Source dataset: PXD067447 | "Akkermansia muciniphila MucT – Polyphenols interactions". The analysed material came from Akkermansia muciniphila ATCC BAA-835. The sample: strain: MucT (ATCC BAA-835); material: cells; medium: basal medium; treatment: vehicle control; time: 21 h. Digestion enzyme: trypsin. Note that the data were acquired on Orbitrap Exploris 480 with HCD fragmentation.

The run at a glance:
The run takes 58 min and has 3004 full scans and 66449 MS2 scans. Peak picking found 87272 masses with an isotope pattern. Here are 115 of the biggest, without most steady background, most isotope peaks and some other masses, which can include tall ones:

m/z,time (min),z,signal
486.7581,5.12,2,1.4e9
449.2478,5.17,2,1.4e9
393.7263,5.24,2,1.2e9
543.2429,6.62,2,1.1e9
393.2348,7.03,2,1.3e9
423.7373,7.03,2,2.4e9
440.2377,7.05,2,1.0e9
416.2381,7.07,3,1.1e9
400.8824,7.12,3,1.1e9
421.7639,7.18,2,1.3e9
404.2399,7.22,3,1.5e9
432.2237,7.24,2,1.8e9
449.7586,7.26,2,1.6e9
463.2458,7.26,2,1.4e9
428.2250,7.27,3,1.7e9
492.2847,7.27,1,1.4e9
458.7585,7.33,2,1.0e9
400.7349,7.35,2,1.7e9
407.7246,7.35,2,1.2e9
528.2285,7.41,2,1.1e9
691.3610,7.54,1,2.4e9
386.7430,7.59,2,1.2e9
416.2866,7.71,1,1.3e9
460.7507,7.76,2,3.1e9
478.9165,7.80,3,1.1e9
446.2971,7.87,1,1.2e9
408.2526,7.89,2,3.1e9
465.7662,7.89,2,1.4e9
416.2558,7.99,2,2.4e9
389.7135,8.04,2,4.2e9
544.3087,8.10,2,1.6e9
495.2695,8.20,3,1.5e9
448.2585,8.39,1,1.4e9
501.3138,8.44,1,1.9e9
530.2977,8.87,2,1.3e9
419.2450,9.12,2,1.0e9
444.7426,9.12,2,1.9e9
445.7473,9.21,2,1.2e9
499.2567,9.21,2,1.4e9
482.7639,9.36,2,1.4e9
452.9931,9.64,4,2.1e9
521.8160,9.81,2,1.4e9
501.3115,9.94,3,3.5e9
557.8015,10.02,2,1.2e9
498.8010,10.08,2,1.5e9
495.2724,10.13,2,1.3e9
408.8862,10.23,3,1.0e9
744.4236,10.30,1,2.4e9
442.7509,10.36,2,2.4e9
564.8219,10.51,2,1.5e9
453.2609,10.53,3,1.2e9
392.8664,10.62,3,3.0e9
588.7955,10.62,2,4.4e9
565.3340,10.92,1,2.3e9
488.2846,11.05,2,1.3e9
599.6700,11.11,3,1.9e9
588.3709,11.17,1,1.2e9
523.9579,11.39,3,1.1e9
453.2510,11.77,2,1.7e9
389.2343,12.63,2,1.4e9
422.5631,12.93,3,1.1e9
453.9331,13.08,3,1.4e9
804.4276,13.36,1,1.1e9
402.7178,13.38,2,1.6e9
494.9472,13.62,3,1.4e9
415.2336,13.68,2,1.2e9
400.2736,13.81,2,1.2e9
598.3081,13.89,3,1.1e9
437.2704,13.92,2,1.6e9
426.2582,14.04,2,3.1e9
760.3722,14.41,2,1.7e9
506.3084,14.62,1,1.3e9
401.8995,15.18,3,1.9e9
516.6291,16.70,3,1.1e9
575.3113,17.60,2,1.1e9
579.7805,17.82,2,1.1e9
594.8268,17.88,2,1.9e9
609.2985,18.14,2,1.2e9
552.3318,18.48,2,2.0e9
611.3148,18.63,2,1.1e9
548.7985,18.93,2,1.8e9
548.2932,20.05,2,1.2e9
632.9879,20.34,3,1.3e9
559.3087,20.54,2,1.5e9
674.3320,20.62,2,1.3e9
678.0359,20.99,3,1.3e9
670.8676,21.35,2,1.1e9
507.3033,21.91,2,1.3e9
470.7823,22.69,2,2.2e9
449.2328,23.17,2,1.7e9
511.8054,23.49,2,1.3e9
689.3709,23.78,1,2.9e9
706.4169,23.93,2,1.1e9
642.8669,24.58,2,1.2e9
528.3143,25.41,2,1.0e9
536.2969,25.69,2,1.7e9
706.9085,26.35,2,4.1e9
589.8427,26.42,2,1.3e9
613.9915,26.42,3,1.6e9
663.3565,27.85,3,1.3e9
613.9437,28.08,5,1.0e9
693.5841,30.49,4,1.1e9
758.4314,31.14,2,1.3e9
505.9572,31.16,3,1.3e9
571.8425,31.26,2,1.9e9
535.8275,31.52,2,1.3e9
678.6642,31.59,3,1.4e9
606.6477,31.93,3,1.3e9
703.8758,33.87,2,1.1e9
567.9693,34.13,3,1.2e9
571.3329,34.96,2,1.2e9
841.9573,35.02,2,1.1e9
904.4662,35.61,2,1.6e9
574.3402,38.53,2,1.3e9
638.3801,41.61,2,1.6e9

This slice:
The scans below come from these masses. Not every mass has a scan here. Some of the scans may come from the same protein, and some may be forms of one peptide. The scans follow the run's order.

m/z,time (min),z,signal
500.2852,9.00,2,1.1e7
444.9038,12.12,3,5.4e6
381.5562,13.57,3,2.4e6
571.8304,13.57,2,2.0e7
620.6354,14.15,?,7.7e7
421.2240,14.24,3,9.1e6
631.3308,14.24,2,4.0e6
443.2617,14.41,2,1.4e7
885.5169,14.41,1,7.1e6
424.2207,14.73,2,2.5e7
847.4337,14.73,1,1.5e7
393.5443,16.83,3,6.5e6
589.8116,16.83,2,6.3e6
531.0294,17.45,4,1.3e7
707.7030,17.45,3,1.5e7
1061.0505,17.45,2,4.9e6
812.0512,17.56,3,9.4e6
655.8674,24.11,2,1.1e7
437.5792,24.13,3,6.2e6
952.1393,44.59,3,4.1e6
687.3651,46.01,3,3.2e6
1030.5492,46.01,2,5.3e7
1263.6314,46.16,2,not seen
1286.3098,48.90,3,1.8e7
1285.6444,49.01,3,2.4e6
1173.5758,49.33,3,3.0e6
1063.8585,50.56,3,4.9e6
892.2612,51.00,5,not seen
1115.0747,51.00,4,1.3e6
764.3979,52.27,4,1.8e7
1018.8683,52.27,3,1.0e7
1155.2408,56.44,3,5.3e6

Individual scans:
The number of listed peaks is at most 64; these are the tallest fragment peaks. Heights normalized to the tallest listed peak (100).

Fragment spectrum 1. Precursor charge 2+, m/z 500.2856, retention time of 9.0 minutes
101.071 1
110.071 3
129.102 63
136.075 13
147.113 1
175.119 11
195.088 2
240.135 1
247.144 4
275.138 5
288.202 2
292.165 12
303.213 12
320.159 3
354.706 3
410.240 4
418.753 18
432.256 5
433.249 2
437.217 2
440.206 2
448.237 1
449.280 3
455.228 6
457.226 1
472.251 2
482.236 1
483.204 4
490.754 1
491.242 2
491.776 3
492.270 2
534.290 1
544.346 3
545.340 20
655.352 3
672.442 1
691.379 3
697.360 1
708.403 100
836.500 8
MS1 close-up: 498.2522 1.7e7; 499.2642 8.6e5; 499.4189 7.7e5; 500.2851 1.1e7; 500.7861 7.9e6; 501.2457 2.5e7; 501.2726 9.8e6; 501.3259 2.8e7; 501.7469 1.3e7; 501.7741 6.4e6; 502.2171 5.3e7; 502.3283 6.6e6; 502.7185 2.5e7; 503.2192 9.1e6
Shortlist:
1. YKYLEKR [99%]
Source protein: Tetratricopeptide repeat protein (Amuc_0965, B2UQR2)
Marked peaks: y1 = 175.119, y2 = 303.213, y3 = 432.256, y4 = 545.340, y5 = 708.403, y5++ = 354.706, y6 = 836.500, y6++ = 418.753, b2 = 292.165, b3 = 455.228, b5 = 697.360, y5-NH3 = 691.379, y6-NH3++ = 410.240, b2-NH3 = 275.138, b3-H2O = 437.217, precursor-NH3++ = 491.776, int. KYLE = 534.290, imm(Y) = 136.075

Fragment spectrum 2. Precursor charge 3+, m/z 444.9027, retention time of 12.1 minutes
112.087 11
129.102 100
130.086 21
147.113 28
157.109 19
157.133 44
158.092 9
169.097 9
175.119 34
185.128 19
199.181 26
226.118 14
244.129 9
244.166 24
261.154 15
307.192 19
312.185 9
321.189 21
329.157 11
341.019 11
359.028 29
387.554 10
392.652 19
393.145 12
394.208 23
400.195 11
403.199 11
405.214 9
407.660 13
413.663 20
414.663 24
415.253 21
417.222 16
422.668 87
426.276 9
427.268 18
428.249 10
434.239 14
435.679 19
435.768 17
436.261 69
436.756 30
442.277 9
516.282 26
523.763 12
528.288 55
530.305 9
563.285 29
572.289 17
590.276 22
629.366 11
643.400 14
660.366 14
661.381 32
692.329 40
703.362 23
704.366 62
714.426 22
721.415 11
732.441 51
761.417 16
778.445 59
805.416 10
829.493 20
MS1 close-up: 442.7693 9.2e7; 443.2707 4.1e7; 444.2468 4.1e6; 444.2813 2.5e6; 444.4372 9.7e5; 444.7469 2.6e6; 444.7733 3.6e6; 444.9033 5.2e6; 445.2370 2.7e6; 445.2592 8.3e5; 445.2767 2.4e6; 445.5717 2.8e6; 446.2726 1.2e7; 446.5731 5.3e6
Shortlist:
1. GDRAKLEEC[Propionamide]LK [75%]
Source protein: Tetratricopeptide repeat protein (Amuc_0965, B2UQR2), if the peptide is right
Marked peaks: y1 = 147.113, y3 = 434.239, y4 = 563.285, y5 = 692.329, y6 = 805.416, y9+++ = 387.554, b3 = 329.157, b4 = 400.195, b5 = 528.288, b6++ = 321.189, y1-H2O = 129.102, y1-NH3 = 130.086, y3-NH3 = 417.222, y6-H2O++ = 394.208, b6-H2O++ = 312.185, imm(R-NH3) = 112.087

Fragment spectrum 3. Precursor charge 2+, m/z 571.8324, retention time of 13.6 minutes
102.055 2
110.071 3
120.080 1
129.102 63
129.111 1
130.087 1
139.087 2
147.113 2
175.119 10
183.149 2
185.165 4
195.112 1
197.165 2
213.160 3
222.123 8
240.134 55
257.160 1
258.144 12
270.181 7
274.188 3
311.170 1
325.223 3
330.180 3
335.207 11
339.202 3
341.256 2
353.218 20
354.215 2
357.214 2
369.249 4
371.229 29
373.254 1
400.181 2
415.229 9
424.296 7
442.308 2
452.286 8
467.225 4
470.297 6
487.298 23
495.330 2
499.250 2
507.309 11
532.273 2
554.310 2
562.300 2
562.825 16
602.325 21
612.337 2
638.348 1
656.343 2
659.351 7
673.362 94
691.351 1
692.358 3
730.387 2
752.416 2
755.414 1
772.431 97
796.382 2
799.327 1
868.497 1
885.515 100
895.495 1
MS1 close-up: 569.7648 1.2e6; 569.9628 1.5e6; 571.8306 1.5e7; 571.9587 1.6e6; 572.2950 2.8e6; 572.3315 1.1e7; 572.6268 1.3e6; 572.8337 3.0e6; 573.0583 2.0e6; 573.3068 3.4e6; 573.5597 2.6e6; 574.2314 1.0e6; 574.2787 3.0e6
Shortlist:
1. EKLVADNVVR [99%]
Source protein: Tetratricopeptide repeat protein (Amuc_0965, B2UQR2)
Marked peaks: y1 = 175.119, y2 = 274.188, y3 = 373.254, y4 = 487.298, y5 = 602.325, y6 = 673.362, y7 = 772.431, y8 = 885.515, y9++ = 507.309, b2 = 258.144, b3 = 371.229, b4 = 470.297, y2-NH3 = 257.160, b2-H2O = 240.134, b3-H2O = 353.218, b4-H2O = 452.286, b6-H2O = 638.348, a1 = 102.055, precursor-H2O++ = 562.825, int. LV-CO = 185.165, int. LV = 213.160, int. KLV = 341.256, int. VADN = 400.181
Apparently also in the isolation window: KKPPMEDSAAPFPNGK, 3+, precursor 571.96. Ions: y1 = 147.113, y4 = 415.229, y5 = 562.300, y6 = 659.351, y7 = 730.387

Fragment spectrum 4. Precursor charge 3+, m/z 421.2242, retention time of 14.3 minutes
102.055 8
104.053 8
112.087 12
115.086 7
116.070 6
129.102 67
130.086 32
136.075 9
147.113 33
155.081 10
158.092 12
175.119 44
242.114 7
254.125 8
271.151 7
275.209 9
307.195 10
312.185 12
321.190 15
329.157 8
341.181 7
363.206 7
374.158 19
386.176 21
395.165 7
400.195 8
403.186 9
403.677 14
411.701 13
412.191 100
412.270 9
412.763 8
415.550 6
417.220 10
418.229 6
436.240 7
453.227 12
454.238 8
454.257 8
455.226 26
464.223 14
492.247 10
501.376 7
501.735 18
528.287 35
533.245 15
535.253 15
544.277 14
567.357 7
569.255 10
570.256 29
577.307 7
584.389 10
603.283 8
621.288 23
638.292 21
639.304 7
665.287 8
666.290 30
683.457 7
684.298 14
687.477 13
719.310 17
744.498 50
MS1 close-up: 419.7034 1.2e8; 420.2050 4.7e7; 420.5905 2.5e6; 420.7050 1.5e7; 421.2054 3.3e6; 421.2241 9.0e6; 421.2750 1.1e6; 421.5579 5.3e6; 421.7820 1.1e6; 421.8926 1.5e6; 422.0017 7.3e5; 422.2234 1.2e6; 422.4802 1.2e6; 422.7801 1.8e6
Shortlist:
1. GDRAKLEECLK [99%]
Source protein: Tetratricopeptide repeat protein (Amuc_0965, B2UQR2)
Marked peaks: y1 = 147.113, y3 = 363.206, y4 = 492.247, y5 = 621.288, b3 = 329.157, b4 = 400.195, b5 = 528.287, b6++ = 321.190, b9++ = 501.735, y1-H2O = 129.102, y1-NH3 = 130.086, y5-H2O = 603.283, b6-H2O++ = 312.185, precursor-NH3+++ = 415.550, imm(E) = 102.055, imm(R-NH3) = 112.087

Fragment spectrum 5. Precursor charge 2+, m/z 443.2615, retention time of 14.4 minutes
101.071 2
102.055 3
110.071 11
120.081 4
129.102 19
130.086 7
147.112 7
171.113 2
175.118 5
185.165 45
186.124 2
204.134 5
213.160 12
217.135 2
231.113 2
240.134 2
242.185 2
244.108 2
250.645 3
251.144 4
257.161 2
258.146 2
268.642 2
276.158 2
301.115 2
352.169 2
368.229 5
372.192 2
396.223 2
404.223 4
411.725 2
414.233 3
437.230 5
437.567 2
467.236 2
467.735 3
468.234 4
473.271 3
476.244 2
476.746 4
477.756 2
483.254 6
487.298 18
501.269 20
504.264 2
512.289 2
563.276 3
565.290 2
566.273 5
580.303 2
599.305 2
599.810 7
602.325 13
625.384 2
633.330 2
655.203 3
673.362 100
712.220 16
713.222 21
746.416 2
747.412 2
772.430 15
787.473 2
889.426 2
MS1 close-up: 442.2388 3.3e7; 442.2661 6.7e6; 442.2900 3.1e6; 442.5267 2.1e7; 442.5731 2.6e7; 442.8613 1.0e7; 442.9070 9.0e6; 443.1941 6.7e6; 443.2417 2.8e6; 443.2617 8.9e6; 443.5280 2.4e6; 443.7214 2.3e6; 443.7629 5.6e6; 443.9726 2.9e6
Relative to scan 3, the neutral mass is about 257.14 Da lighter. Recurring here: that scan's y1, y4, y5, y6 and y7. Shifted by that mass: that scan's b4 to 213.160 (b2 here).
Shortlist:
1. LVADNVVR [99%]
Source protein: Tetratricopeptide repeat protein (Amuc_0965, B2UQR2)
Marked peaks: y1 = 175.118, y4 = 487.298, y5 = 602.325, y6 = 673.362, y7 = 772.430, b2 = 213.160, y2-NH3 = 257.161, a2 = 185.165, int. VA = 171.113, int. ADN = 301.115

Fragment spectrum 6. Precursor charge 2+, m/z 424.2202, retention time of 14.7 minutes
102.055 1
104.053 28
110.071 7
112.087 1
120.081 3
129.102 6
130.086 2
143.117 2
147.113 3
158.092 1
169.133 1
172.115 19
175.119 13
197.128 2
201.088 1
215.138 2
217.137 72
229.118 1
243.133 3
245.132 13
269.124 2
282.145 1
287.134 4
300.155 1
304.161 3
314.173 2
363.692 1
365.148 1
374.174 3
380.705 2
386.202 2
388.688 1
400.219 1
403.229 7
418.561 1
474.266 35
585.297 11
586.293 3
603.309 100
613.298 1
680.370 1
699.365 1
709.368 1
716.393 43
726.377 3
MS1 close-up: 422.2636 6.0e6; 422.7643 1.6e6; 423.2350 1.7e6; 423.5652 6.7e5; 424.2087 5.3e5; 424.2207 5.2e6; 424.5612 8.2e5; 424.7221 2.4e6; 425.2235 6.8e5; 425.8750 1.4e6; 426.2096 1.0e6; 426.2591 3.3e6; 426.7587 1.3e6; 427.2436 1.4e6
Shortlist:
1. MLEAVER [99%]
Source protein: Tetratricopeptide repeat protein (Amuc_0965, B2UQR2)
Marked peaks: y1 = 175.119, y2 = 304.161, y3 = 403.229, y4 = 474.266, y5 = 603.309, y6 = 716.393, b2 = 245.132, b3 = 374.174, y1-NH3 = 158.092, y2-NH3 = 287.134, y3-NH3 = 386.202, y5-H2O = 585.297, y6-NH3 = 699.365, a2 = 217.137, int. EA = 201.088, int. LE-CO = 215.138, int. VE = 229.118, int. LE = 243.133, int. EAV-H2O = 282.145, int. EAV = 300.155, int. LEA = 314.173, imm(E) = 102.055, imm(M) = 104.053, imm(R-NH3) = 112.087

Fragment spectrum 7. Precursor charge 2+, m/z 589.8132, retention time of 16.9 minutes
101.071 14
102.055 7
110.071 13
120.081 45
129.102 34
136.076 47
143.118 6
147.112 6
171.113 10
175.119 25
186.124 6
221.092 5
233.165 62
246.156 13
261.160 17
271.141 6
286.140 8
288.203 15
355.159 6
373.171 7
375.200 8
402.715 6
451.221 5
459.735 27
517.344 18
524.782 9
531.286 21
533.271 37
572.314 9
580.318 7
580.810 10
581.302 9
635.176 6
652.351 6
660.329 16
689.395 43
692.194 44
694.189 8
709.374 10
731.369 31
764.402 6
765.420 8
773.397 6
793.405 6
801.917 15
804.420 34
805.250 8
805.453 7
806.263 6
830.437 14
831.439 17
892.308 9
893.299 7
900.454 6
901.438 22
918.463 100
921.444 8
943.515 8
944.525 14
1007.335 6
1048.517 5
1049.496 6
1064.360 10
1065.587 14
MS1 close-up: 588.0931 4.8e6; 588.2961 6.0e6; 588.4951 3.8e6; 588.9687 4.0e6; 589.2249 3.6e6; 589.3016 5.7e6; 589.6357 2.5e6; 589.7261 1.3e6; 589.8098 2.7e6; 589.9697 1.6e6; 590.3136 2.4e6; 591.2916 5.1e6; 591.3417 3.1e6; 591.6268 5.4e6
Shortlist:
1. LFNDGDTKLR [99%]
Source protein: Tetratricopeptide repeat protein (Amuc_0965, B2UQR2)
Marked peaks: y1 = 175.119, y2 = 288.203, y4 = 517.344, y6 = 689.395, y7 = 804.420, y7++ = 402.715, y8 = 918.463, y8++ = 459.735, y9++ = 533.271, b2 = 261.160, b3 = 375.200, y8-H2O = 900.454, y8-NH3 = 901.438, y8-NH3++ = 451.221, a2 = 233.165, precursor-H2O++ = 580.810, precursor-NH3++ = 581.302, imm(F) = 120.081
Apparently also in the isolation window: YGQNSSGKLVAEGVEAR, 3+, precursor 588.97. Ions: b2 = 221.092, y2 = 246.156, y5 = 531.286, y6 = 660.329, y7 = 731.369, y8 = 830.437, y9 = 943.515

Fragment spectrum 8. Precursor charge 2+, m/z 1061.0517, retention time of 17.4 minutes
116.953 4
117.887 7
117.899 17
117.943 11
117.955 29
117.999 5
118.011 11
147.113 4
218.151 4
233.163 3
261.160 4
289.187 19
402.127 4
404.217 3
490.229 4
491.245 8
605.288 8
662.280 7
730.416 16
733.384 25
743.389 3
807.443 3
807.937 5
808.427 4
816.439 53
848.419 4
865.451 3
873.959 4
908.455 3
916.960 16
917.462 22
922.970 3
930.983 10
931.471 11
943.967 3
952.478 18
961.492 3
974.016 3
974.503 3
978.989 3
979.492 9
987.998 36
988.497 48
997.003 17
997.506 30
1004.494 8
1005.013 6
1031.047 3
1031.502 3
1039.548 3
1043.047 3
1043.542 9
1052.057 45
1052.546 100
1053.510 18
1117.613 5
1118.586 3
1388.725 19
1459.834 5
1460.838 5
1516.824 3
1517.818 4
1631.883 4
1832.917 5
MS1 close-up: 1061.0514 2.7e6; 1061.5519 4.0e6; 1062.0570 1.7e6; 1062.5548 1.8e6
Compared with scan 7, this peptide measures about 942.48 Da heavier. Shared peaks include that scan's b2. Moved by the same mass, divided by the ion's charge: scan 7's y1 to 1117.613 (y10 here), y4 to 1459.834 (y13 here), y6 to 1631.883 (y15 here), y7++ to 873.959 (y16++ here), y8++ to 930.983 (y17++ here).
Shortlist:
1. LFNDGDTKLRLDKNSDAAK [99%]
Source protein: Tetratricopeptide repeat protein (Amuc_0965, B2UQR2)
Marked peaks: y1 = 147.113, y2 = 218.151, y3 = 289.187, y4 = 404.217, y5 = 491.245, y6 = 605.288, y7 = 733.384, y8 = 848.419, y9 = 961.492, y10 = 1117.613, y13 = 1459.834, y13++ = 730.416, y15 = 1631.883, y15++ = 816.439, y16++ = 873.959, y17++ = 930.983, b2 = 261.160, b4 = 490.229, b6 = 662.280, b9 = 1004.494, b12 = 1388.725, b13 = 1516.824, b16 = 1832.917, b16++ = 916.960, b17++ = 952.478, b18++ = 987.998, y15-H2O++ = 807.443, y15-NH3++ = 807.937, y16-NH3++ = 865.451, b16-NH3++ = 908.455, b17-NH3++ = 943.967, b18-H2O++ = 978.989, b18-NH3++ = 979.492, a2 = 233.163, precursor-H2O++ = 1052.057, precursor-NH3++ = 1052.546, int. NDGD = 402.127, b16++ iso1 = 917.462, b18++ iso1 = 988.497, y13 iso1 = 1460.838, b13 iso1 = 1517.818

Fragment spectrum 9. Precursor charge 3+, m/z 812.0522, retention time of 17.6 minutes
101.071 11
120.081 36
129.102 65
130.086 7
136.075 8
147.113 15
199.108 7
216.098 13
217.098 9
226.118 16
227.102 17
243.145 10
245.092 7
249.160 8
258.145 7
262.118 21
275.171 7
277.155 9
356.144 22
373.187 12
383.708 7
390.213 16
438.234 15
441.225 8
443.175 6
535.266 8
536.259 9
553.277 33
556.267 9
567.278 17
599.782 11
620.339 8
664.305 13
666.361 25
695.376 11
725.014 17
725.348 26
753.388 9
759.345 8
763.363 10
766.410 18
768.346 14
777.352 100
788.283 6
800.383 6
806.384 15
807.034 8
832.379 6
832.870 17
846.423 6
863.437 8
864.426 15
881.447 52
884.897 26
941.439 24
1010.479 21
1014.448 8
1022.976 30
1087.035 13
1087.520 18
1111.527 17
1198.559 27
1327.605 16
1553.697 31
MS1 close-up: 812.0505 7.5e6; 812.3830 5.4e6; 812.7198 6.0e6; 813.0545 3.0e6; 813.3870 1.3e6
Shortlist:
1. FNKYLSQPEESTEDAKEYQK [99%]
Source protein: Tetratricopeptide repeat protein (Amuc_0965, B2UQR2)
Marked peaks: y1 = 147.113, y2 = 275.171, y3 = 438.234, y4 = 567.278, y5 = 695.376, y6 = 766.410, y6++ = 383.708, y8 = 1010.479, y9 = 1111.527, y9++ = 556.267, y10 = 1198.559, y10++ = 599.782, y11 = 1327.605, y11++ = 664.305, y15++ = 884.897, y16++ = 941.439, y17++ = 1022.976, y18+++ = 725.014, b2 = 262.118, b3 = 390.213, b4 = 553.277, b5 = 666.361, b6 = 753.388, b7 = 881.447, b7++ = 441.225, b13++ = 777.352, y1-H2O = 129.102, y1-NH3 = 130.086, y2-NH3 = 258.145, y14-H2O++ = 832.379, y14-NH3++ = 832.870, y17-NH3++ = 1014.448, b2-NH3 = 245.092, b3-NH3 = 373.187, b4-H2O = 535.266, b7-H2O = 863.437, b7-NH3 = 864.426, int. PE-CO = 199.108, int. SQ = 216.098, int. QP = 226.118, int. PE = 227.102, int. NK = 243.145, int. YL-CO = 249.160, int. YL = 277.155, int. PEE = 356.144, int. PEES = 443.175, imm(Q) = 101.071, imm(F) = 120.081, imm(Y) = 136.075, y18+++ iso1 = 725.348

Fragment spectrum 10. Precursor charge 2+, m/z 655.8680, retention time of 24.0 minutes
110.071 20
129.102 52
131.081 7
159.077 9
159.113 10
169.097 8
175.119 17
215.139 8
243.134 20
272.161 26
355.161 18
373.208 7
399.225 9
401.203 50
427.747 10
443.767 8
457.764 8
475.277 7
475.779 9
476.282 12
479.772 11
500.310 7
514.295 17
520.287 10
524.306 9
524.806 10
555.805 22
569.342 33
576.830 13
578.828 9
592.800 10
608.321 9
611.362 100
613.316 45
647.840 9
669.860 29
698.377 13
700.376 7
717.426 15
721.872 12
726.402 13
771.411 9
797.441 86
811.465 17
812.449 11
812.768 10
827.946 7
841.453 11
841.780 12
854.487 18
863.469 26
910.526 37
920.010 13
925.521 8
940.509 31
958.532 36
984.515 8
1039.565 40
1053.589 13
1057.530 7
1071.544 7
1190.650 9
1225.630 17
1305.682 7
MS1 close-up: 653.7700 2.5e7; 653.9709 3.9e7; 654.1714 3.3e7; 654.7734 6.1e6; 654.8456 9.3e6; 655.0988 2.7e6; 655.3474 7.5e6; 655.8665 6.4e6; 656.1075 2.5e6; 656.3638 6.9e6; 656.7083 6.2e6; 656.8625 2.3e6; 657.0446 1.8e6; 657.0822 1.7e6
Shortlist:
1. SAIEIWPKNPR [99%]
Source protein: Tetratricopeptide repeat protein (Amuc_0965, B2UQR2)
Marked peaks: y1 = 175.119, y5 = 611.362, y6 = 797.441, y6++ = 399.225, y7 = 910.526, y9++ = 576.830, b2 = 159.077, b3 = 272.161, b4 = 401.203, b8 = 925.521, b9 = 1039.565, b9++ = 520.287, a2 = 131.081, a4 = 373.208
Apparently also in the isolation window: KLALVHDHIEIEPSPIR, 3+, precursor 656.38. Ions: y5 = 569.342, y7 = 811.465, y8 = 940.509, y9 = 1053.589, y10 = 1190.650, y11 = 1305.682

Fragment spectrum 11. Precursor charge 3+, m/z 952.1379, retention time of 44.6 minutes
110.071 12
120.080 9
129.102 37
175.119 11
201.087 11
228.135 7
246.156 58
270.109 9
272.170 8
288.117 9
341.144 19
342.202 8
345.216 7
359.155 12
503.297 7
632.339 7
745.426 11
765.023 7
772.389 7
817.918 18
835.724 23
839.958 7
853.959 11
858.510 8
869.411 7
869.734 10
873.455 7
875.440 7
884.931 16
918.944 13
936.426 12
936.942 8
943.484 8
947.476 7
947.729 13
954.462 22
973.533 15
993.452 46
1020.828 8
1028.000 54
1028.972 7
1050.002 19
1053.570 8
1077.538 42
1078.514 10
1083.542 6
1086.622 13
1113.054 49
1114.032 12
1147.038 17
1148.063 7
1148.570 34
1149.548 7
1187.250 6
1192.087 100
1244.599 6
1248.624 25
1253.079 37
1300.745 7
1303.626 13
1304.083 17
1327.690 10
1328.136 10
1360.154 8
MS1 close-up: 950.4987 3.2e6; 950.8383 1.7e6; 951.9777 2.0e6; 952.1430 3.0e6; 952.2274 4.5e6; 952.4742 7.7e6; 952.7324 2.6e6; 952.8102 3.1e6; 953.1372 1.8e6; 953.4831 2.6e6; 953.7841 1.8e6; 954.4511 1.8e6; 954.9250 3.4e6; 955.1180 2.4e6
Shortlist:
1. AESAISAAVFASDAYISQGQEALARGDR [90%]
Source protein: Tetratricopeptide repeat protein (Amuc_0965, B2UQR2)
Marked peaks: y1 = 175.119, y15++ = 817.918, y16++ = 875.440, y17++ = 918.944, y18++ = 954.462, y19++ = 1028.000, y20++ = 1077.538, y21++ = 1113.054, y22++ = 1148.570, y23++ = 1192.087, y24++ = 1248.624, b2 = 201.087, b3 = 288.117, b4 = 359.155, b10 = 947.476, b3-H2O = 270.109, b4-H2O = 341.144, imm(F) = 120.080
Apparently also in the isolation window: KFNLEIIDILTPDGHINCPEVPELHGMDRFDAR, 4+, precursor 951.99. Ions: y2 = 246.156, b4 = 503.297, b5 = 632.339, b6 = 745.426, b7 = 858.510, b8 = 973.533, b9 = 1086.622, b11 = 1300.745

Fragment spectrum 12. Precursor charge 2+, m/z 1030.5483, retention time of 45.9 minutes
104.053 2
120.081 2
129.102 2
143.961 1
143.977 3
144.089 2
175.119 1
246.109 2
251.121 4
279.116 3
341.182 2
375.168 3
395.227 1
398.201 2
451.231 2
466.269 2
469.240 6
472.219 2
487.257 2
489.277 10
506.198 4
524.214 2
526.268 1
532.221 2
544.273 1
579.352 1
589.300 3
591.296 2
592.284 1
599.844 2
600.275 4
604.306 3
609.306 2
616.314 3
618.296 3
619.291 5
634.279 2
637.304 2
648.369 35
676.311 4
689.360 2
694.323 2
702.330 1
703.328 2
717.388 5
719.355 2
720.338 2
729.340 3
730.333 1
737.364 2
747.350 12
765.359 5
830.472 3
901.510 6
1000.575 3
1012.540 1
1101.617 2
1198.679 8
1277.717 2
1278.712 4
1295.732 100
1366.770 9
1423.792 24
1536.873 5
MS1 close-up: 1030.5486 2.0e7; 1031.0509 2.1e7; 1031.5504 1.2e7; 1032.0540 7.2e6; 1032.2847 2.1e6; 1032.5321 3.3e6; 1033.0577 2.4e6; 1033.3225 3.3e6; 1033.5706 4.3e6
Shortlist:
1. MFSGTLGAPPTVAILDNLSR [99%]
Source protein: Tetratricopeptide repeat protein (Amuc_0965, B2UQR2)
Marked peaks: y1 = 175.119, y4 = 489.277, y5 = 604.306, y6 = 717.388, y7 = 830.472, y8 = 901.510, y9 = 1000.575, y10 = 1101.617, y11 = 1198.679, y11++ = 599.844, y12 = 1295.732, y12++ = 648.369, y13 = 1366.770, y14 = 1423.792, y15 = 1536.873, b2 = 279.116, b5 = 524.214, b6 = 637.304, b7 = 694.323, b8 = 765.359, y12-H2O = 1277.717, y12-NH3 = 1278.712, b6-H2O = 619.291, b7-H2O = 676.311, b8-H2O = 747.350, a2 = 251.121, a6 = 609.306, a8 = 737.364, int. SGT = 246.109, int. PPTV = 395.227, int. PPTVA = 466.269, int. PPTVAI = 579.352, imm(M) = 104.053, imm(F) = 120.081

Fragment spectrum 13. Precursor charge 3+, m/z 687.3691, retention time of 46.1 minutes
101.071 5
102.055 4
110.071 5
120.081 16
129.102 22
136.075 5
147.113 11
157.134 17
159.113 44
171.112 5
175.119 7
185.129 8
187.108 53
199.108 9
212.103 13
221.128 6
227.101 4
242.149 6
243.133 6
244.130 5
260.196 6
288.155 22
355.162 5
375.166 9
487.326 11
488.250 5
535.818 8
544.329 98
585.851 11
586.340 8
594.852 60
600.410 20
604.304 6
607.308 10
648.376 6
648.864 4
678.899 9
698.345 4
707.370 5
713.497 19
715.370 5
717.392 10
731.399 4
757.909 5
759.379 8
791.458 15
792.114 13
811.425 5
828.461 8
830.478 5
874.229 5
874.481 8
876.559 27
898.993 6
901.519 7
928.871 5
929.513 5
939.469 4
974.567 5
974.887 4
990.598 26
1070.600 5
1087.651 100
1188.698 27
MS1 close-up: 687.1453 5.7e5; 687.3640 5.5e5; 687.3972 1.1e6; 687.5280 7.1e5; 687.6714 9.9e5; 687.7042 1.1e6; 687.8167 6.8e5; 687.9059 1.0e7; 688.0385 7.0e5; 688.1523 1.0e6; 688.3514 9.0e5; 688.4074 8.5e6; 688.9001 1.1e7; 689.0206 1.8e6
Same neutral mass as scan 12, at another charge and at about the same time. Recurring here: that scan's y1, y5, y6, y7, y8 and y12++.
Shortlist:
1. MFSGTLGAPPTVAILDNLSR [90%]
Source protein: Tetratricopeptide repeat protein (Amuc_0965, B2UQR2)
Marked peaks: y1 = 175.119, y5 = 604.304, y6 = 717.392, y7 = 830.478, y8 = 901.519, y12++ = 648.376, imm(F) = 120.081
Apparently also in the isolation window: SVTPNYLLNLLK, 2+, precursor 687.90. Ions: y1 = 147.113, b2 = 187.108, y2 = 260.196, b3 = 288.155, y4 = 487.326, y5 = 600.410, y6 = 713.497, y7 = 876.559, y8 = 990.598, y9 = 1087.651, y10 = 1188.698

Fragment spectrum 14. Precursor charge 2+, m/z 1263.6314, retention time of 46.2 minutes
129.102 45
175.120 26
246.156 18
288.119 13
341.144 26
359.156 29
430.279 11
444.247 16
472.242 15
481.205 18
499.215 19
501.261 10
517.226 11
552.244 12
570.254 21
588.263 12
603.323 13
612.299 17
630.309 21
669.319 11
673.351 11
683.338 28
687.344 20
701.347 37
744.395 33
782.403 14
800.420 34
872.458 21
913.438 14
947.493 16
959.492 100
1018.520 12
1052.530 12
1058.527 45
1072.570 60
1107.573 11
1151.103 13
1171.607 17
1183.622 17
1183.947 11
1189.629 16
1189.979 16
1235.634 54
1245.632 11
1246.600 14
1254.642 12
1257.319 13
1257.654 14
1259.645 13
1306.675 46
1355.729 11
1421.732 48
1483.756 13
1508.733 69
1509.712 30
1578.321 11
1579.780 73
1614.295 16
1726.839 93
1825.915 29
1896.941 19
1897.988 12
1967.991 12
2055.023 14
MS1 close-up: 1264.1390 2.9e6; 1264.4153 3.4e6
Against scan 11, this peptide measures about 328.14 Da lighter. The peaks in common include that scan's b3, b4, b10 and y1.
Shortlist:
1. AESAISAAVFASDAYISQGQEALAR [99%]
Source protein: Tetratricopeptide repeat protein (Amuc_0965, B2UQR2)
Marked peaks: y1 = 175.120, y2 = 246.156, y4 = 430.279, y7 = 744.395, y8 = 872.458, y9 = 959.492, y10 = 1072.570, y11 = 1235.634, y12 = 1306.675, y14 = 1508.733, y15 = 1579.780, y16 = 1726.839, y17 = 1825.915, y18 = 1896.941, y19 = 1967.991, y20 = 2055.023, b3 = 288.119, b4 = 359.156, b5 = 472.242, b7 = 630.309, b8 = 701.347, b9 = 800.420, b10 = 947.493, b11 = 1018.520, b4-H2O = 341.144, b7-H2O = 612.299, b8-H2O = 683.338, b9-H2O = 782.403, a5 = 444.247, a8 = 673.351, precursor-H2O++ = 1254.642

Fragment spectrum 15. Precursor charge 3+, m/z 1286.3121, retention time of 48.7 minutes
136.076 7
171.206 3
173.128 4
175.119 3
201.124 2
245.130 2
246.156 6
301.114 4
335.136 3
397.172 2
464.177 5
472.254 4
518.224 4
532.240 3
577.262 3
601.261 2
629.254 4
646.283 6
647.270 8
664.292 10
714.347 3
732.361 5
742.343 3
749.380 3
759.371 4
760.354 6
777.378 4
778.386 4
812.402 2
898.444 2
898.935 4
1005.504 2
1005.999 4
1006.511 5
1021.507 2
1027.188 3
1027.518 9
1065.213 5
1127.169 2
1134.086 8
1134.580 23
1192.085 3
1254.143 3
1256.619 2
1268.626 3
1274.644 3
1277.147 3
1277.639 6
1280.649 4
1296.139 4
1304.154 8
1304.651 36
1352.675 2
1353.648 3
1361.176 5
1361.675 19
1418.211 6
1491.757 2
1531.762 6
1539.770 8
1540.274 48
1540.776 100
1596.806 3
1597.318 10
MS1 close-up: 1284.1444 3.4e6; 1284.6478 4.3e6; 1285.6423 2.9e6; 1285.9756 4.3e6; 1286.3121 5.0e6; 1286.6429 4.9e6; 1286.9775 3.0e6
Shortlist:
1. SLYGNELPFLNPQDGTVTINGSTLNM[Oxidation]GSFREIEAR [90%]
Source protein: a variant or close relative of Tetratricopeptide repeat protein (Amuc_0965, B2UQR2)
Marked peaks: y1 = 175.119, y2 = 246.156, y13 = 1539.770, y18++ = 1006.511, y23++ = 1256.619, y28++ = 1540.776, y29++ = 1597.318, b2 = 201.124, b6 = 664.292, b7 = 777.378, b9 = 1021.507, b10 = 1134.580, y24-H2O++ = 1296.139, y25-NH3++ = 1353.648, y28-H2O++ = 1531.762, b5-NH3 = 518.224, b6-H2O = 646.283, b6-NH3 = 647.270, b7-H2O = 759.371, b7-NH3 = 760.354, a2 = 173.128, precursor-NH3+++ = 1280.649, int. PF = 245.130, int. GNE = 301.114, int. YGN = 335.136, int. YGNE = 464.177, imm(Y) = 136.076, b7 iso1 = 778.386

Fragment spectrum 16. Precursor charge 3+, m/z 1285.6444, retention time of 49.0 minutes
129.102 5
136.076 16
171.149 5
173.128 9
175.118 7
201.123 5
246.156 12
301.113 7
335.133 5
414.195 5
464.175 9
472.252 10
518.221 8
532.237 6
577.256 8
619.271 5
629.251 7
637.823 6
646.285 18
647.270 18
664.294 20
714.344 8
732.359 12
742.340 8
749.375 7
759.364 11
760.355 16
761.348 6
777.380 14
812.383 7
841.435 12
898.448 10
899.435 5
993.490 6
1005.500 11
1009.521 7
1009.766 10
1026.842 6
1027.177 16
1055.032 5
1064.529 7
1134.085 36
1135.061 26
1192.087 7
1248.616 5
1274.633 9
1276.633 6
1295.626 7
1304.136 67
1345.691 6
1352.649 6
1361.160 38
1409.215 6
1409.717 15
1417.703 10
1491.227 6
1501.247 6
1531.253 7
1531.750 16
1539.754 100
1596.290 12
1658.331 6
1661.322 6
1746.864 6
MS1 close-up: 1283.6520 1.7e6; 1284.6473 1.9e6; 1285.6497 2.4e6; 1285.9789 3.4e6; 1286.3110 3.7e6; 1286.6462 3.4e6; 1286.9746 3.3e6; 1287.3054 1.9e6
Shortlist:
1. SLYGNELPFLNPQDGTVTINGTTLNMGSFREIEAR [45%]
2. SLYGNEIPFLNPQDGTVTINGTTLNMGSFREIEAR [45%]
Source protein: Tetratricopeptide repeat protein (Amuc_0965, B2UQR2)
Marked peaks, taking the likeliest candidate: y1 = 175.118, y2 = 246.156, y9 = 1064.529, y15++ = 841.435, y16++ = 898.448, y18++ = 1005.500, y19++ = 1055.032, y21++ = 1134.085, y24++ = 1304.136, y25++ = 1361.160, y26++ = 1417.703, y27++ = 1491.227, y28++ = 1539.754, y29++ = 1596.290, b2 = 201.123, b6 = 664.294, b7 = 777.380, b11 = 1248.616, b12 = 1345.691, b16 = 1746.864, y24-NH3++ = 1295.626, y25-NH3++ = 1352.649, y26-NH3++ = 1409.215, y28-NH3++ = 1531.253, b5-NH3 = 518.221, b6-H2O = 646.285, b6-NH3 = 647.270, b7-H2O = 759.364, b7-NH3 = 760.355, a2 = 173.128, a7 = 749.375, int. GNE = 301.113, int. YGN = 335.133, int. GNEL = 414.195, int. YGNE = 464.175, int. PFLN = 472.252, imm(Y) = 136.076, y26-NH3++ iso1 = 1409.717, y28-NH3++ iso1 = 1531.750

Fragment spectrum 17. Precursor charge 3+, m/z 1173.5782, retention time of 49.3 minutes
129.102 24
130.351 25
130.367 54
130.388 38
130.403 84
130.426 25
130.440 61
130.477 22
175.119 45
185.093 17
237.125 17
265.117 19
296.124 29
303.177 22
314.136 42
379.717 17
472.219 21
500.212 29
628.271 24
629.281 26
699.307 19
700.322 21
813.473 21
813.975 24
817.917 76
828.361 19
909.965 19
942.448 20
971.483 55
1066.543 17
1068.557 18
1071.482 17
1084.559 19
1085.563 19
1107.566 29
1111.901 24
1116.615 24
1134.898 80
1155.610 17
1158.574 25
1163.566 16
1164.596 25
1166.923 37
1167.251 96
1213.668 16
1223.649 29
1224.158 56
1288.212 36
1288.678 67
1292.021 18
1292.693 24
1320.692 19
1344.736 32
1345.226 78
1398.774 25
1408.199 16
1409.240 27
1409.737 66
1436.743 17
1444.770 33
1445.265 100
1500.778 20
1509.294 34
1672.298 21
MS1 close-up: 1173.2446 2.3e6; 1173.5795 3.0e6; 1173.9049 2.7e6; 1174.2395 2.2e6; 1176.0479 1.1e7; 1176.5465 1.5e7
Shortlist:
1. DFSTGRAESAISAAVFASDAYISQGQEALARGDR via the M+1 peak [60%]
Source protein: Tetratricopeptide repeat protein (Amuc_0965, B2UQR2), if the peptide is right
Marked peaks: y1 = 175.119, y7++ = 379.717, y15++ = 817.917, y33+++ = 1134.898, b19++ = 942.448, b33++ = 1672.298

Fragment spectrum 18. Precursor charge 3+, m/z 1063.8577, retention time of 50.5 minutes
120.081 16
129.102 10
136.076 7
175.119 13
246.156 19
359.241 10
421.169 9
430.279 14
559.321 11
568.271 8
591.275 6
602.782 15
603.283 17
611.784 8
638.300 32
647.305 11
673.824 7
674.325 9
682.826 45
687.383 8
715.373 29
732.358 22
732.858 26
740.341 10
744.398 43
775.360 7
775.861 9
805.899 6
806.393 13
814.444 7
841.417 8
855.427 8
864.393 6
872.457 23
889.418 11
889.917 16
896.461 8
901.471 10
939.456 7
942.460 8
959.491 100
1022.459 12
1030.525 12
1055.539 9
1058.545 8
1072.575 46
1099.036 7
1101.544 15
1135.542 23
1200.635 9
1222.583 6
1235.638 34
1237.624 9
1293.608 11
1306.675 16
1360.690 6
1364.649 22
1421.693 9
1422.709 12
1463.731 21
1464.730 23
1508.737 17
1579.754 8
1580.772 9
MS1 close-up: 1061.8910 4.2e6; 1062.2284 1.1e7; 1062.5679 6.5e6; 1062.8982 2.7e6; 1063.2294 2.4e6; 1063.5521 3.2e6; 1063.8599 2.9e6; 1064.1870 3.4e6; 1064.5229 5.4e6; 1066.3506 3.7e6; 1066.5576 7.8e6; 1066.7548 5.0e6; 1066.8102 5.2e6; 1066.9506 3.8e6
Compared with scan 14, the neutral mass is about 663.30 Da heavier. The peaks in common include scan 14's y7, y8, y9, y10, y11, y12, y14 and y15. Moved by the same mass: scan 14's b4 to 1022.459 (b10 here), b5 to 1135.542 (b11 here), b7 to 1293.608 (b13 here), b8 to 1364.649 (b14 here), b9 to 1463.731 (b15 here).
Shortlist:
1. DFSTGRAESAISAAVFASDAYISQGQEALAR [99%]
Source protein: Tetratricopeptide repeat protein (Amuc_0965, B2UQR2)
Marked peaks: y1 = 175.119, y2 = 246.156, y3 = 359.241, y4 = 430.279, y5 = 559.321, y6 = 687.383, y7 = 744.398, y8 = 872.457, y9 = 959.491, y10 = 1072.575, y11 = 1235.638, y12 = 1306.675, y13 = 1421.693, y14 = 1508.737, y15 = 1579.754, b8 = 864.393, b10 = 1022.459, b11 = 1135.542, b11++ = 568.271, b12 = 1222.583, b12++ = 611.784, b13 = 1293.608, b13++ = 647.305, b14 = 1364.649, b14++ = 682.826, b15 = 1463.731, b15++ = 732.358, b16++ = 805.899, b17++ = 841.417, b19++ = 942.460, y8-NH3 = 855.427, y10-NH3 = 1055.539, b12-H2O++ = 602.782, b12-NH3++ = 603.283, b13-H2O++ = 638.300, b14-H2O++ = 673.824, b14-NH3++ = 674.325, int. FASD = 421.169, imm(F) = 120.081, imm(Y) = 136.076, b15++ iso1 = 732.858, b15 iso1 = 1464.730

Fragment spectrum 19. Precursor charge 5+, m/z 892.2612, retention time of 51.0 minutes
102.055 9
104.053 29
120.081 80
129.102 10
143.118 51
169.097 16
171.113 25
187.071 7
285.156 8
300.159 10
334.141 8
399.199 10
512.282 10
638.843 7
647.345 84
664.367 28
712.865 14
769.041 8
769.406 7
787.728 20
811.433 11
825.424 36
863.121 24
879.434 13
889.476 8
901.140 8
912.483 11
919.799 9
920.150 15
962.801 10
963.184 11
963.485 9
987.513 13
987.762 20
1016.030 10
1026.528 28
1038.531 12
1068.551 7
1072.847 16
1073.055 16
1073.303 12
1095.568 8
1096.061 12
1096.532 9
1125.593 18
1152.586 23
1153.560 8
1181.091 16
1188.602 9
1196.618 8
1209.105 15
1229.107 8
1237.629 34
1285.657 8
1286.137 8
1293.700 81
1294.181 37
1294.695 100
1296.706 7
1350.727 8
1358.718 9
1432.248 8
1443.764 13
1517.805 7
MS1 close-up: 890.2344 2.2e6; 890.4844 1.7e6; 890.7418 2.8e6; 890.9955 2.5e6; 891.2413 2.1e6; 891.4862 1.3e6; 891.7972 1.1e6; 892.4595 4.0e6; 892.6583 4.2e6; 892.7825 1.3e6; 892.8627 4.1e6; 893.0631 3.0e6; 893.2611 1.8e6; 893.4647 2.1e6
Shortlist:
1. AVNNLVDSHHYVDALERLNEALLIGEFMPAVNTFPYEKK [90%]
Source protein: Tetratricopeptide repeat protein (Amuc_0965, B2UQR2)
Marked peaks: y5 = 664.367, y6 = 811.433, y7 = 912.483, y8 = 1026.528, y9 = 1125.593, y10 = 1196.618, y11 = 1293.700, y11++ = 647.345, y12++ = 712.865, y15++ = 879.434, b2 = 171.113, b3 = 285.156, b4 = 399.199, b5 = 512.282, b21++ = 1181.091, b21+++ = 787.728, b22++ = 1237.629, b22+++ = 825.424, b23++ = 1294.181, b23+++ = 863.121, b24++ = 1350.727, b26++ = 1443.764, y1-H2O = 129.102, y11-NH3++ = 638.843, b22-NH3++ = 1229.107, b23-NH3++ = 1285.657, a2 = 143.118, int. PA = 169.097, int. DA = 187.071, int. DAL = 300.159, int. GEF = 334.141, imm(E) = 102.055, imm(M) = 104.053, imm(F) = 120.081, y11 iso1 = 1294.695

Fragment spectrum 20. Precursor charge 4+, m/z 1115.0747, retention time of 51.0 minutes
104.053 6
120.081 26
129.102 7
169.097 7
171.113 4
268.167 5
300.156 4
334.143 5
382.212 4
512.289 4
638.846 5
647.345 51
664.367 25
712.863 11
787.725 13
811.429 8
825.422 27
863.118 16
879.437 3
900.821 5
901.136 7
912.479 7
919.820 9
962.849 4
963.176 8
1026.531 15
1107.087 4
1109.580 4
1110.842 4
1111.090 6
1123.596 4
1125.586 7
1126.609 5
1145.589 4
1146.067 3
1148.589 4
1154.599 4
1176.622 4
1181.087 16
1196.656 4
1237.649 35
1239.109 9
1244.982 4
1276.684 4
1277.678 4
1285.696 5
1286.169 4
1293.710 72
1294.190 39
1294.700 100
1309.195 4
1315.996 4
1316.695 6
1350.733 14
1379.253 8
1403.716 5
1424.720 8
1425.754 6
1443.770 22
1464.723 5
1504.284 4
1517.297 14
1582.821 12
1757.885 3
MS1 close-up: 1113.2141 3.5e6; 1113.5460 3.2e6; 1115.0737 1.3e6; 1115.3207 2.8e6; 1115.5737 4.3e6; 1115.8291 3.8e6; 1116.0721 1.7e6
The same neutral mass as scan 19, in a different charge state and at about the same time. Shared peaks include scan 19's y6, y7, y8, y9, y11, y11++, y12++ and y15++.
Shortlist:
1. AVNNLVDSHHYVDALERLNEALLIGEFMPAVNTFPYEKK [90%]
Source protein: Tetratricopeptide repeat protein (Amuc_0965, B2UQR2)
Marked peaks: y5 = 664.367, y6 = 811.429, y7 = 912.479, y8 = 1026.531, y9 = 1125.586, y11 = 1293.710, y11++ = 647.345, y12 = 1424.720, y12++ = 712.863, y15 = 1757.885, y15++ = 879.437, y34+++ = 1315.996, b2 = 171.113, b5 = 512.289, b21++ = 1181.087, b21+++ = 787.725, b22++ = 1237.649, b22+++ = 825.422, b23++ = 1294.190, b23+++ = 863.118, b24++ = 1350.733, b24+++ = 900.821, b25+++ = 919.820, b26+++ = 962.849, b27++ = 1517.297, b28++ = 1582.821, y1-H2O = 129.102, int. PA = 169.097, int. PAV = 268.167, int. DAL = 300.156, int. GEF = 334.143, int. PAVN = 382.212, imm(M) = 104.053, imm(F) = 120.081, b26+++ iso1 = 963.176, b23++ iso1 = 1294.700

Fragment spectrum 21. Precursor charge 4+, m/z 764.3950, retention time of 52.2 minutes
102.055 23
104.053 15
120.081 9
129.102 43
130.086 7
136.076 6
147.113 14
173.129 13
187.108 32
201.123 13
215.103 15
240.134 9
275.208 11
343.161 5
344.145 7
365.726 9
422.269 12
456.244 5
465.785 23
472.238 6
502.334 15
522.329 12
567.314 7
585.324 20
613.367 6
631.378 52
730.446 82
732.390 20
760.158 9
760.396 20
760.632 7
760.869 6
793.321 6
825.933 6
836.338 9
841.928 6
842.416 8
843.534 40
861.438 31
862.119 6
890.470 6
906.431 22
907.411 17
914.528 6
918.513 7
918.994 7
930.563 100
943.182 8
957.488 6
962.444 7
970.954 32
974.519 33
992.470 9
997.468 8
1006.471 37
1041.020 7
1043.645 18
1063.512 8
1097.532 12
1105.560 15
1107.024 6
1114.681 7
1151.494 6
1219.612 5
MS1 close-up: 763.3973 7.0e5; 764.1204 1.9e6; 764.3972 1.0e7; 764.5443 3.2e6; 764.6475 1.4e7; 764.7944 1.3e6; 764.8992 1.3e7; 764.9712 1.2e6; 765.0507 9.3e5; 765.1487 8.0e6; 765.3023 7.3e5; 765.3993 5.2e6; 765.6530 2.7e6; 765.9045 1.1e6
Shortlist:
1. DVEKLFELMNGKDYEEALSLVENLKK [90%]
Source protein: Tetratricopeptide repeat protein (Amuc_0965, B2UQR2)
Marked peaks: y1 = 147.113, y2 = 275.208, y4 = 502.334, y5 = 631.378, y6 = 730.446, y6++ = 365.726, y7 = 843.534, y7++ = 422.269, y8 = 930.563, y8++ = 465.785, y9 = 1043.645, y9++ = 522.329, y10 = 1114.681, y14++ = 825.933, b2 = 215.103, b3 = 344.145, b4 = 472.238, b5 = 585.324, b6 = 732.390, b7 = 861.438, b8 = 974.519, b9 = 1105.560, b10 = 1219.612, b15++ = 906.431, b16++ = 970.954, b17++ = 1006.471, y1-H2O = 129.102, y1-NH3 = 130.086, y5-H2O = 613.367, b5-H2O = 567.314, b8-NH3 = 957.488, b16-NH3++ = 962.444, b17-H2O++ = 997.468, b19-H2O++ = 1097.532, a2 = 187.108, int. LS-CO = 173.129, int. LS = 201.123, int. VEN = 343.161, int. LVEN = 456.244, imm(E) = 102.055, imm(M) = 104.053, imm(F) = 120.081, imm(Y) = 136.076

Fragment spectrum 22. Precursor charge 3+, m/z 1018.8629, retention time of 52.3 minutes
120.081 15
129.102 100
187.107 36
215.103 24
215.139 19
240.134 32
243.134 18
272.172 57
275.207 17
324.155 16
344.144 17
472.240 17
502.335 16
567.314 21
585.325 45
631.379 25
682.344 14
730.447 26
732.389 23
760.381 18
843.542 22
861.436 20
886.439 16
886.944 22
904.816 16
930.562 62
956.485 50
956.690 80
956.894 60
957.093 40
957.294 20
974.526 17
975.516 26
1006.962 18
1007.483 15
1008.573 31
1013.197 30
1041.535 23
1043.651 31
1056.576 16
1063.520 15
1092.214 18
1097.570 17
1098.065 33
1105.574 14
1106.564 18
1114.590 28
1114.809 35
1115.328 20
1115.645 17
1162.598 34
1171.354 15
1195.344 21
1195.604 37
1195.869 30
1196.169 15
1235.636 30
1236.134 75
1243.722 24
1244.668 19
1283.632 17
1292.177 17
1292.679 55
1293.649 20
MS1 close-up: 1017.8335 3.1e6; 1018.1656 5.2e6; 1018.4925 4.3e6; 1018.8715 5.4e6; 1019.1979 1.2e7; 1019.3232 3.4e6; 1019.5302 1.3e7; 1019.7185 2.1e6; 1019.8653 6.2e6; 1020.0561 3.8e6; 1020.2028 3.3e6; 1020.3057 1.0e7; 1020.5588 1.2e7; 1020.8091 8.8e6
Same neutral mass as scan 21, at another charge and at about the same time. The peaks in common include scan 21's b9, y2, y4, y5, y6, y7, y8 and y9.
Shortlist:
1. DVEKLFELMNGKDYEEALSLVENLKK [99%]
Source protein: Tetratricopeptide repeat protein (Amuc_0965, B2UQR2)
Marked peaks: y2 = 275.207, y4 = 502.335, y5 = 631.379, y6 = 730.447, y7 = 843.542, y8 = 930.562, y9 = 1043.651, y11 = 1243.722, y17++ = 975.516, y19++ = 1097.570, y21++ = 1235.636, y22++ = 1292.177, b2 = 215.103, b3 = 344.144, b4 = 472.240, b5 = 585.325, b6 = 732.389, b7 = 861.436, b8 = 974.526, b9 = 1105.574, b13++ = 760.381, y1-H2O = 129.102, b5-H2O = 567.314, a2 = 187.107, precursor-NH3+++ = 1013.197, imm(F) = 120.081, y19++ iso1 = 1098.065, y21++ iso1 = 1236.134

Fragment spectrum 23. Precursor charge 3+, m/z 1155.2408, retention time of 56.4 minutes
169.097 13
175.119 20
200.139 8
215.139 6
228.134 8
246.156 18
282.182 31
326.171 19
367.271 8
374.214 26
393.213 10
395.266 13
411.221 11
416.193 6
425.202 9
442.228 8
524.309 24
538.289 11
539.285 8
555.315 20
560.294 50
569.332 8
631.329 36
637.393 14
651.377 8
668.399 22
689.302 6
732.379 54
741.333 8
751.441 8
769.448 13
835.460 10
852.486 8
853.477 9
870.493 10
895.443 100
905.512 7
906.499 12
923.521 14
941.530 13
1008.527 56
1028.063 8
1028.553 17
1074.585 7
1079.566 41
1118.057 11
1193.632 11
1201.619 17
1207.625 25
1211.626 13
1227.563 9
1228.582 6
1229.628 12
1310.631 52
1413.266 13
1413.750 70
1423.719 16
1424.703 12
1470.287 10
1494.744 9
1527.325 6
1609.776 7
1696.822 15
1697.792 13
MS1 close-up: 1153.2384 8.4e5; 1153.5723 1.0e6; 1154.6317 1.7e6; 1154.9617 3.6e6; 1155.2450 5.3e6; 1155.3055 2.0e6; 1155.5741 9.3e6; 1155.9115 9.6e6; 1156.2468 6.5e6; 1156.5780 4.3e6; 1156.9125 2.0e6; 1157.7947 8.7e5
Shortlist:
1. QVVDLLTTASSNPLDGGVSDALCQAIYTAWQAR [99%]
Source protein: Tetratricopeptide repeat protein (Amuc_0965, B2UQR2)
Marked peaks: y1 = 175.119, y2 = 246.156, y3 = 374.214, y4 = 560.294, y5 = 631.329, y6 = 732.379, y7 = 895.443, y8 = 1008.527, y9 = 1079.566, y10 = 1207.625, y11 = 1310.631, y12 = 1423.719, y13 = 1494.744, y14 = 1609.776, y15 = 1696.822, y21++ = 1118.057, b2 = 228.134, b4 = 442.228, b5 = 555.315, b6 = 668.399, b7 = 769.448, b8 = 870.493, b9 = 941.530, b10 = 1028.553, b12 = 1229.628, b4-NH3 = 425.202, b5-NH3 = 538.289, b6-NH3 = 651.377, b7-H2O = 751.441, b8-H2O = 852.486, b8-NH3 = 853.477, b9-H2O = 923.521, b12-H2O = 1211.626, a2 = 200.139, int. LT = 215.139, int. PLD = 326.171, int. ALCQ = 416.193, int. PLDGGV = 539.285
Apparently also in the isolation window: ELPALLPEVDAFIGPDQITKLPEIITQVMDR, 3+, precursor 1154.63. Ions: b4 = 411.221, b5 = 524.309, b6 = 637.393, y10 = 1201.619

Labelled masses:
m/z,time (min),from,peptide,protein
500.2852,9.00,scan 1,YKYLEKR,Tetratricopeptide repeat protein (B2UQR2)
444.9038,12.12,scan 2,GDRAKLEEC[Propionamide]LK (uncertain),"Tetratricopeptide repeat protein (B2UQR2), if the peptide is right"
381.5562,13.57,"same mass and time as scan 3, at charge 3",EKLVADNVVR,Tetratricopeptide repeat protein (B2UQR2)
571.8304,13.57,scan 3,EKLVADNVVR,Tetratricopeptide repeat protein (B2UQR2)
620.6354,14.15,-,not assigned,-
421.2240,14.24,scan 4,GDRAKLEECLK,Tetratricopeptide repeat protein (B2UQR2)
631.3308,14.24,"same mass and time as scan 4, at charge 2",GDRAKLEECLK,Tetratricopeptide repeat protein (B2UQR2)
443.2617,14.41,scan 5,LVADNVVR,Tetratricopeptide repeat protein (B2UQR2)
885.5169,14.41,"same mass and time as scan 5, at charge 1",LVADNVVR,Tetratricopeptide repeat protein (B2UQR2)
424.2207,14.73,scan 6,MLEAVER,Tetratricopeptide repeat protein (B2UQR2)
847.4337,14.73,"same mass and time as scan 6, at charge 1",MLEAVER,Tetratricopeptide repeat protein (B2UQR2)
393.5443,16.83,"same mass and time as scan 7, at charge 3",LFNDGDTKLR,Tetratricopeptide repeat protein (B2UQR2)
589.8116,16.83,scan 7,LFNDGDTKLR,Tetratricopeptide repeat protein (B2UQR2)
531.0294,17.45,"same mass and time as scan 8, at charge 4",LFNDGDTKLRLDKNSDAAK,Tetratricopeptide repeat protein (B2UQR2)
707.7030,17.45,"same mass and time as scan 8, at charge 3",LFNDGDTKLRLDKNSDAAK,Tetratricopeptide repeat protein (B2UQR2)
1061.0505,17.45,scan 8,LFNDGDTKLRLDKNSDAAK,Tetratricopeptide repeat protein (B2UQR2)
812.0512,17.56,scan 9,FNKYLSQPEESTEDAKEYQK,Tetratricopeptide repeat protein (B2UQR2)
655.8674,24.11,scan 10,SAIEIWPKNPR,Tetratricopeptide repeat protein (B2UQR2)
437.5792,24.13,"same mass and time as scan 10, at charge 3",SAIEIWPKNPR,Tetratricopeptide repeat protein (B2UQR2)
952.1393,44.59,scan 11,AESAISAAVFASDAYISQGQEALARGDR,Tetratricopeptide repeat protein (B2UQR2)
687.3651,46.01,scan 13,MFSGTLGAPPTVAILDNLSR,Tetratricopeptide repeat protein (B2UQR2)
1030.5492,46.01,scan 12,MFSGTLGAPPTVAILDNLSR,Tetratricopeptide repeat protein (B2UQR2)
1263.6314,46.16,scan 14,AESAISAAVFASDAYISQGQEALAR,Tetratricopeptide repeat protein (B2UQR2)
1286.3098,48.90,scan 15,SLYGNELPFLNPQDGTVTINGSTLNM[Oxidation]GSFREIEAR,a variant or close relative of Tetratricopeptide repeat protein (B2UQR2)
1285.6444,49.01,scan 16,SLYGNELPFLNPQDGTVTINGTTLNMGSFREIEAR (I or L uncertain),Tetratricopeptide repeat protein (B2UQR2)
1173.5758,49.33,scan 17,DFSTGRAESAISAAVFASDAYISQGQEALARGDR via the M+1 peak (uncertain),"Tetratricopeptide repeat protein (B2UQR2), if the peptide is right"
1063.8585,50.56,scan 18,DFSTGRAESAISAAVFASDAYISQGQEALAR,Tetratricopeptide repeat protein (B2UQR2)
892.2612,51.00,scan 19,AVNNLVDSHHYVDALERLNEALLIGEFMPAVNTFPYEKK,Tetratricopeptide repeat protein (B2UQR2)
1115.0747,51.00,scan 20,AVNNLVDSHHYVDALERLNEALLIGEFMPAVNTFPYEKK,Tetratricopeptide repeat protein (B2UQR2)
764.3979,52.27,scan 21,DVEKLFELMNGKDYEEALSLVENLKK,Tetratricopeptide repeat protein (B2UQR2)
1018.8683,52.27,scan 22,DVEKLFELMNGKDYEEALSLVENLKK,Tetratricopeptide repeat protein (B2UQR2)
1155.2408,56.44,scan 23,QVVDLLTTASSNPLDGGVSDALCQAIYTAWQAR,Tetratricopeptide repeat protein (B2UQR2)

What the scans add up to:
- Scans 1, 3, 4, 5, 6, 7, 8, 9, 10, 11, 12, 13, 14, 15, 16, 18, 19, 20, 21, 22 and 23: 18 peptides of Tetratricopeptide repeat protein (Amuc_0965, B2UQR2) or of its close relatives. Scans 2 and 17 may belong here too.